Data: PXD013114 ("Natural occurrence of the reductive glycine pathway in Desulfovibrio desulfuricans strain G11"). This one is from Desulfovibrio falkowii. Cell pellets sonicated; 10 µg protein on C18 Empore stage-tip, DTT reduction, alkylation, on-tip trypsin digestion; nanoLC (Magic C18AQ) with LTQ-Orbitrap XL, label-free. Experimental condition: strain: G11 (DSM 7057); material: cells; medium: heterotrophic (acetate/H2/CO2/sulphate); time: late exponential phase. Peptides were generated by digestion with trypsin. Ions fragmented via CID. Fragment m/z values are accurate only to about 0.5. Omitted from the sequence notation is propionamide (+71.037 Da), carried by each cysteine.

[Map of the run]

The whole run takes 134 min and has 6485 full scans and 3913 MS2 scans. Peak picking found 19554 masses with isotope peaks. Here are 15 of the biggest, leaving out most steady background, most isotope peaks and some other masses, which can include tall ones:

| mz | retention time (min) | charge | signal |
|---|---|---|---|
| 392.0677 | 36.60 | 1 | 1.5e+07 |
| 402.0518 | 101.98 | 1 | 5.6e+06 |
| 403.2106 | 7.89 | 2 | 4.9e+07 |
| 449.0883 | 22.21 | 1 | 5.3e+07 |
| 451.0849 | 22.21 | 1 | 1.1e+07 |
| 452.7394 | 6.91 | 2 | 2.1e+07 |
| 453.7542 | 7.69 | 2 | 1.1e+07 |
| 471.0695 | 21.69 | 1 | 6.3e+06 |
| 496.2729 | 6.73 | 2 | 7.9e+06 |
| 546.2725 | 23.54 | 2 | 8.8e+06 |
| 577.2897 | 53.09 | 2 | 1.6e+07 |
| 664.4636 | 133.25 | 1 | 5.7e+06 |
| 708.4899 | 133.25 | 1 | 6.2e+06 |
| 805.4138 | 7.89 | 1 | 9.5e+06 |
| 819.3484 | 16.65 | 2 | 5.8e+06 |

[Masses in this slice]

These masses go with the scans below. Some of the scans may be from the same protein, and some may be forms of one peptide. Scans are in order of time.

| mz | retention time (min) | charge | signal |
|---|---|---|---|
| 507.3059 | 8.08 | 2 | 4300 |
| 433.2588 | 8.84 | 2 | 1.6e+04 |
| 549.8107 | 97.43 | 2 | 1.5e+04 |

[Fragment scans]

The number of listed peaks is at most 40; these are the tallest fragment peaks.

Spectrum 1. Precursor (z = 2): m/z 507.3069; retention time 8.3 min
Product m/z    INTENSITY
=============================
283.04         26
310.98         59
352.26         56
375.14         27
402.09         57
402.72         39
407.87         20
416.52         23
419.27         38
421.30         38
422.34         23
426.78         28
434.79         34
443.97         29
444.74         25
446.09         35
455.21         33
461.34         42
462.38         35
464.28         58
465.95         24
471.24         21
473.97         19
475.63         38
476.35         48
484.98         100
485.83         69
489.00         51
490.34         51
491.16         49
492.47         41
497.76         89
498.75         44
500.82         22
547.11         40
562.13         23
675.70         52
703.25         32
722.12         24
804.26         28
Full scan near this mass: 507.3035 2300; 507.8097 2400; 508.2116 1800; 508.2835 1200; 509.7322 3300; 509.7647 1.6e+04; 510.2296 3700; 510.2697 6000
Peak labels:
375.14 → y3
490.34 → y4
547.11 → y5
Top candidate: PIKKGDTVR
How sure: 0.98
From: Peptidyl-prolyl cis-trans isomerase (Defa_07230, A0ABQ0E697)

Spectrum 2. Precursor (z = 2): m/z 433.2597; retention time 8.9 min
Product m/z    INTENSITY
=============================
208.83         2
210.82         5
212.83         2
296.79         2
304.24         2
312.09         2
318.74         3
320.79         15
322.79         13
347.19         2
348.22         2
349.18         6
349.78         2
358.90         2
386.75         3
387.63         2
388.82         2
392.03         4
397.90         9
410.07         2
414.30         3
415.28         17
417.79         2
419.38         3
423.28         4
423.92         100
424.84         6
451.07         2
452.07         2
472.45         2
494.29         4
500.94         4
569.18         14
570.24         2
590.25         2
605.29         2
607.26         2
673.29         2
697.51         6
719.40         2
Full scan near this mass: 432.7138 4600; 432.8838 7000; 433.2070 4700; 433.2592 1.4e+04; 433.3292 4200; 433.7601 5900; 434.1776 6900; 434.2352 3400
Peak labels:
349.18 → y6++
397.90 → y7++
423.92 → precursor-H2O++
569.18 → y5
570.24 → y5 isotope
590.25 → b6
719.40 → b7
Top candidate: APKPPVEK
How sure: 0.90
From: PsbP C-terminal domain-containing protein (Defa_08680, A0ABQ0E6M1)

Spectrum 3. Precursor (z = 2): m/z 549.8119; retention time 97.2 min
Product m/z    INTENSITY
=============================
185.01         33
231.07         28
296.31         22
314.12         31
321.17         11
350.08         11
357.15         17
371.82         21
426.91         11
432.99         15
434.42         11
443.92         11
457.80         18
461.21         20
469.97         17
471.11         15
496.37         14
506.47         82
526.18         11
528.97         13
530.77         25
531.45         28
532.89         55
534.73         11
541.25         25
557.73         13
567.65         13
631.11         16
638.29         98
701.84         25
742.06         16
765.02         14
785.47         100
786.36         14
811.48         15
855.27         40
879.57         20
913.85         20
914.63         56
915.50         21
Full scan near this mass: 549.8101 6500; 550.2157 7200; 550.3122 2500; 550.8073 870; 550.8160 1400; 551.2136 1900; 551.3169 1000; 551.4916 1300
Peak labels:
185.01 → b2
314.12 → b3
357.15 → y3
432.99 → a4
457.80 → y8++
461.21 → b4
506.47 → y9++
541.25 → y5
638.29 → y6
785.47 → y7
786.36 → y7 isotope
855.27 → b8
914.63 → y8
915.50 → y8 isotope
Top candidate: SPEFPALLPK
How sure: 0.99
From: PsbP C-terminal domain-containing protein (Defa_08680, A0ABQ0E6M1)

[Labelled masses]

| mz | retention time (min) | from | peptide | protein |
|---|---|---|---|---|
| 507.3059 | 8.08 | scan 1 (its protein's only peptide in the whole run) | PIKKGDTVR | Peptidyl-prolyl cis-trans isomerase (A0ABQ0E697) (rests on one peptide) |
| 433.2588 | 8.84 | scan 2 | APKPPVEK | PsbP C-terminal domain-containing protein (A0ABQ0E6M1) |
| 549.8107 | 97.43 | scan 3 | SPEFPALLPK | PsbP C-terminal domain-containing protein (A0ABQ0E6M1) |

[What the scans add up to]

- Scans 2 and 3: 2 peptides of PsbP C-terminal domain-containing protein (Defa_08680, A0ABQ0E6M1). These scans cover residues 87-94 and 142-151 of its 151 residues.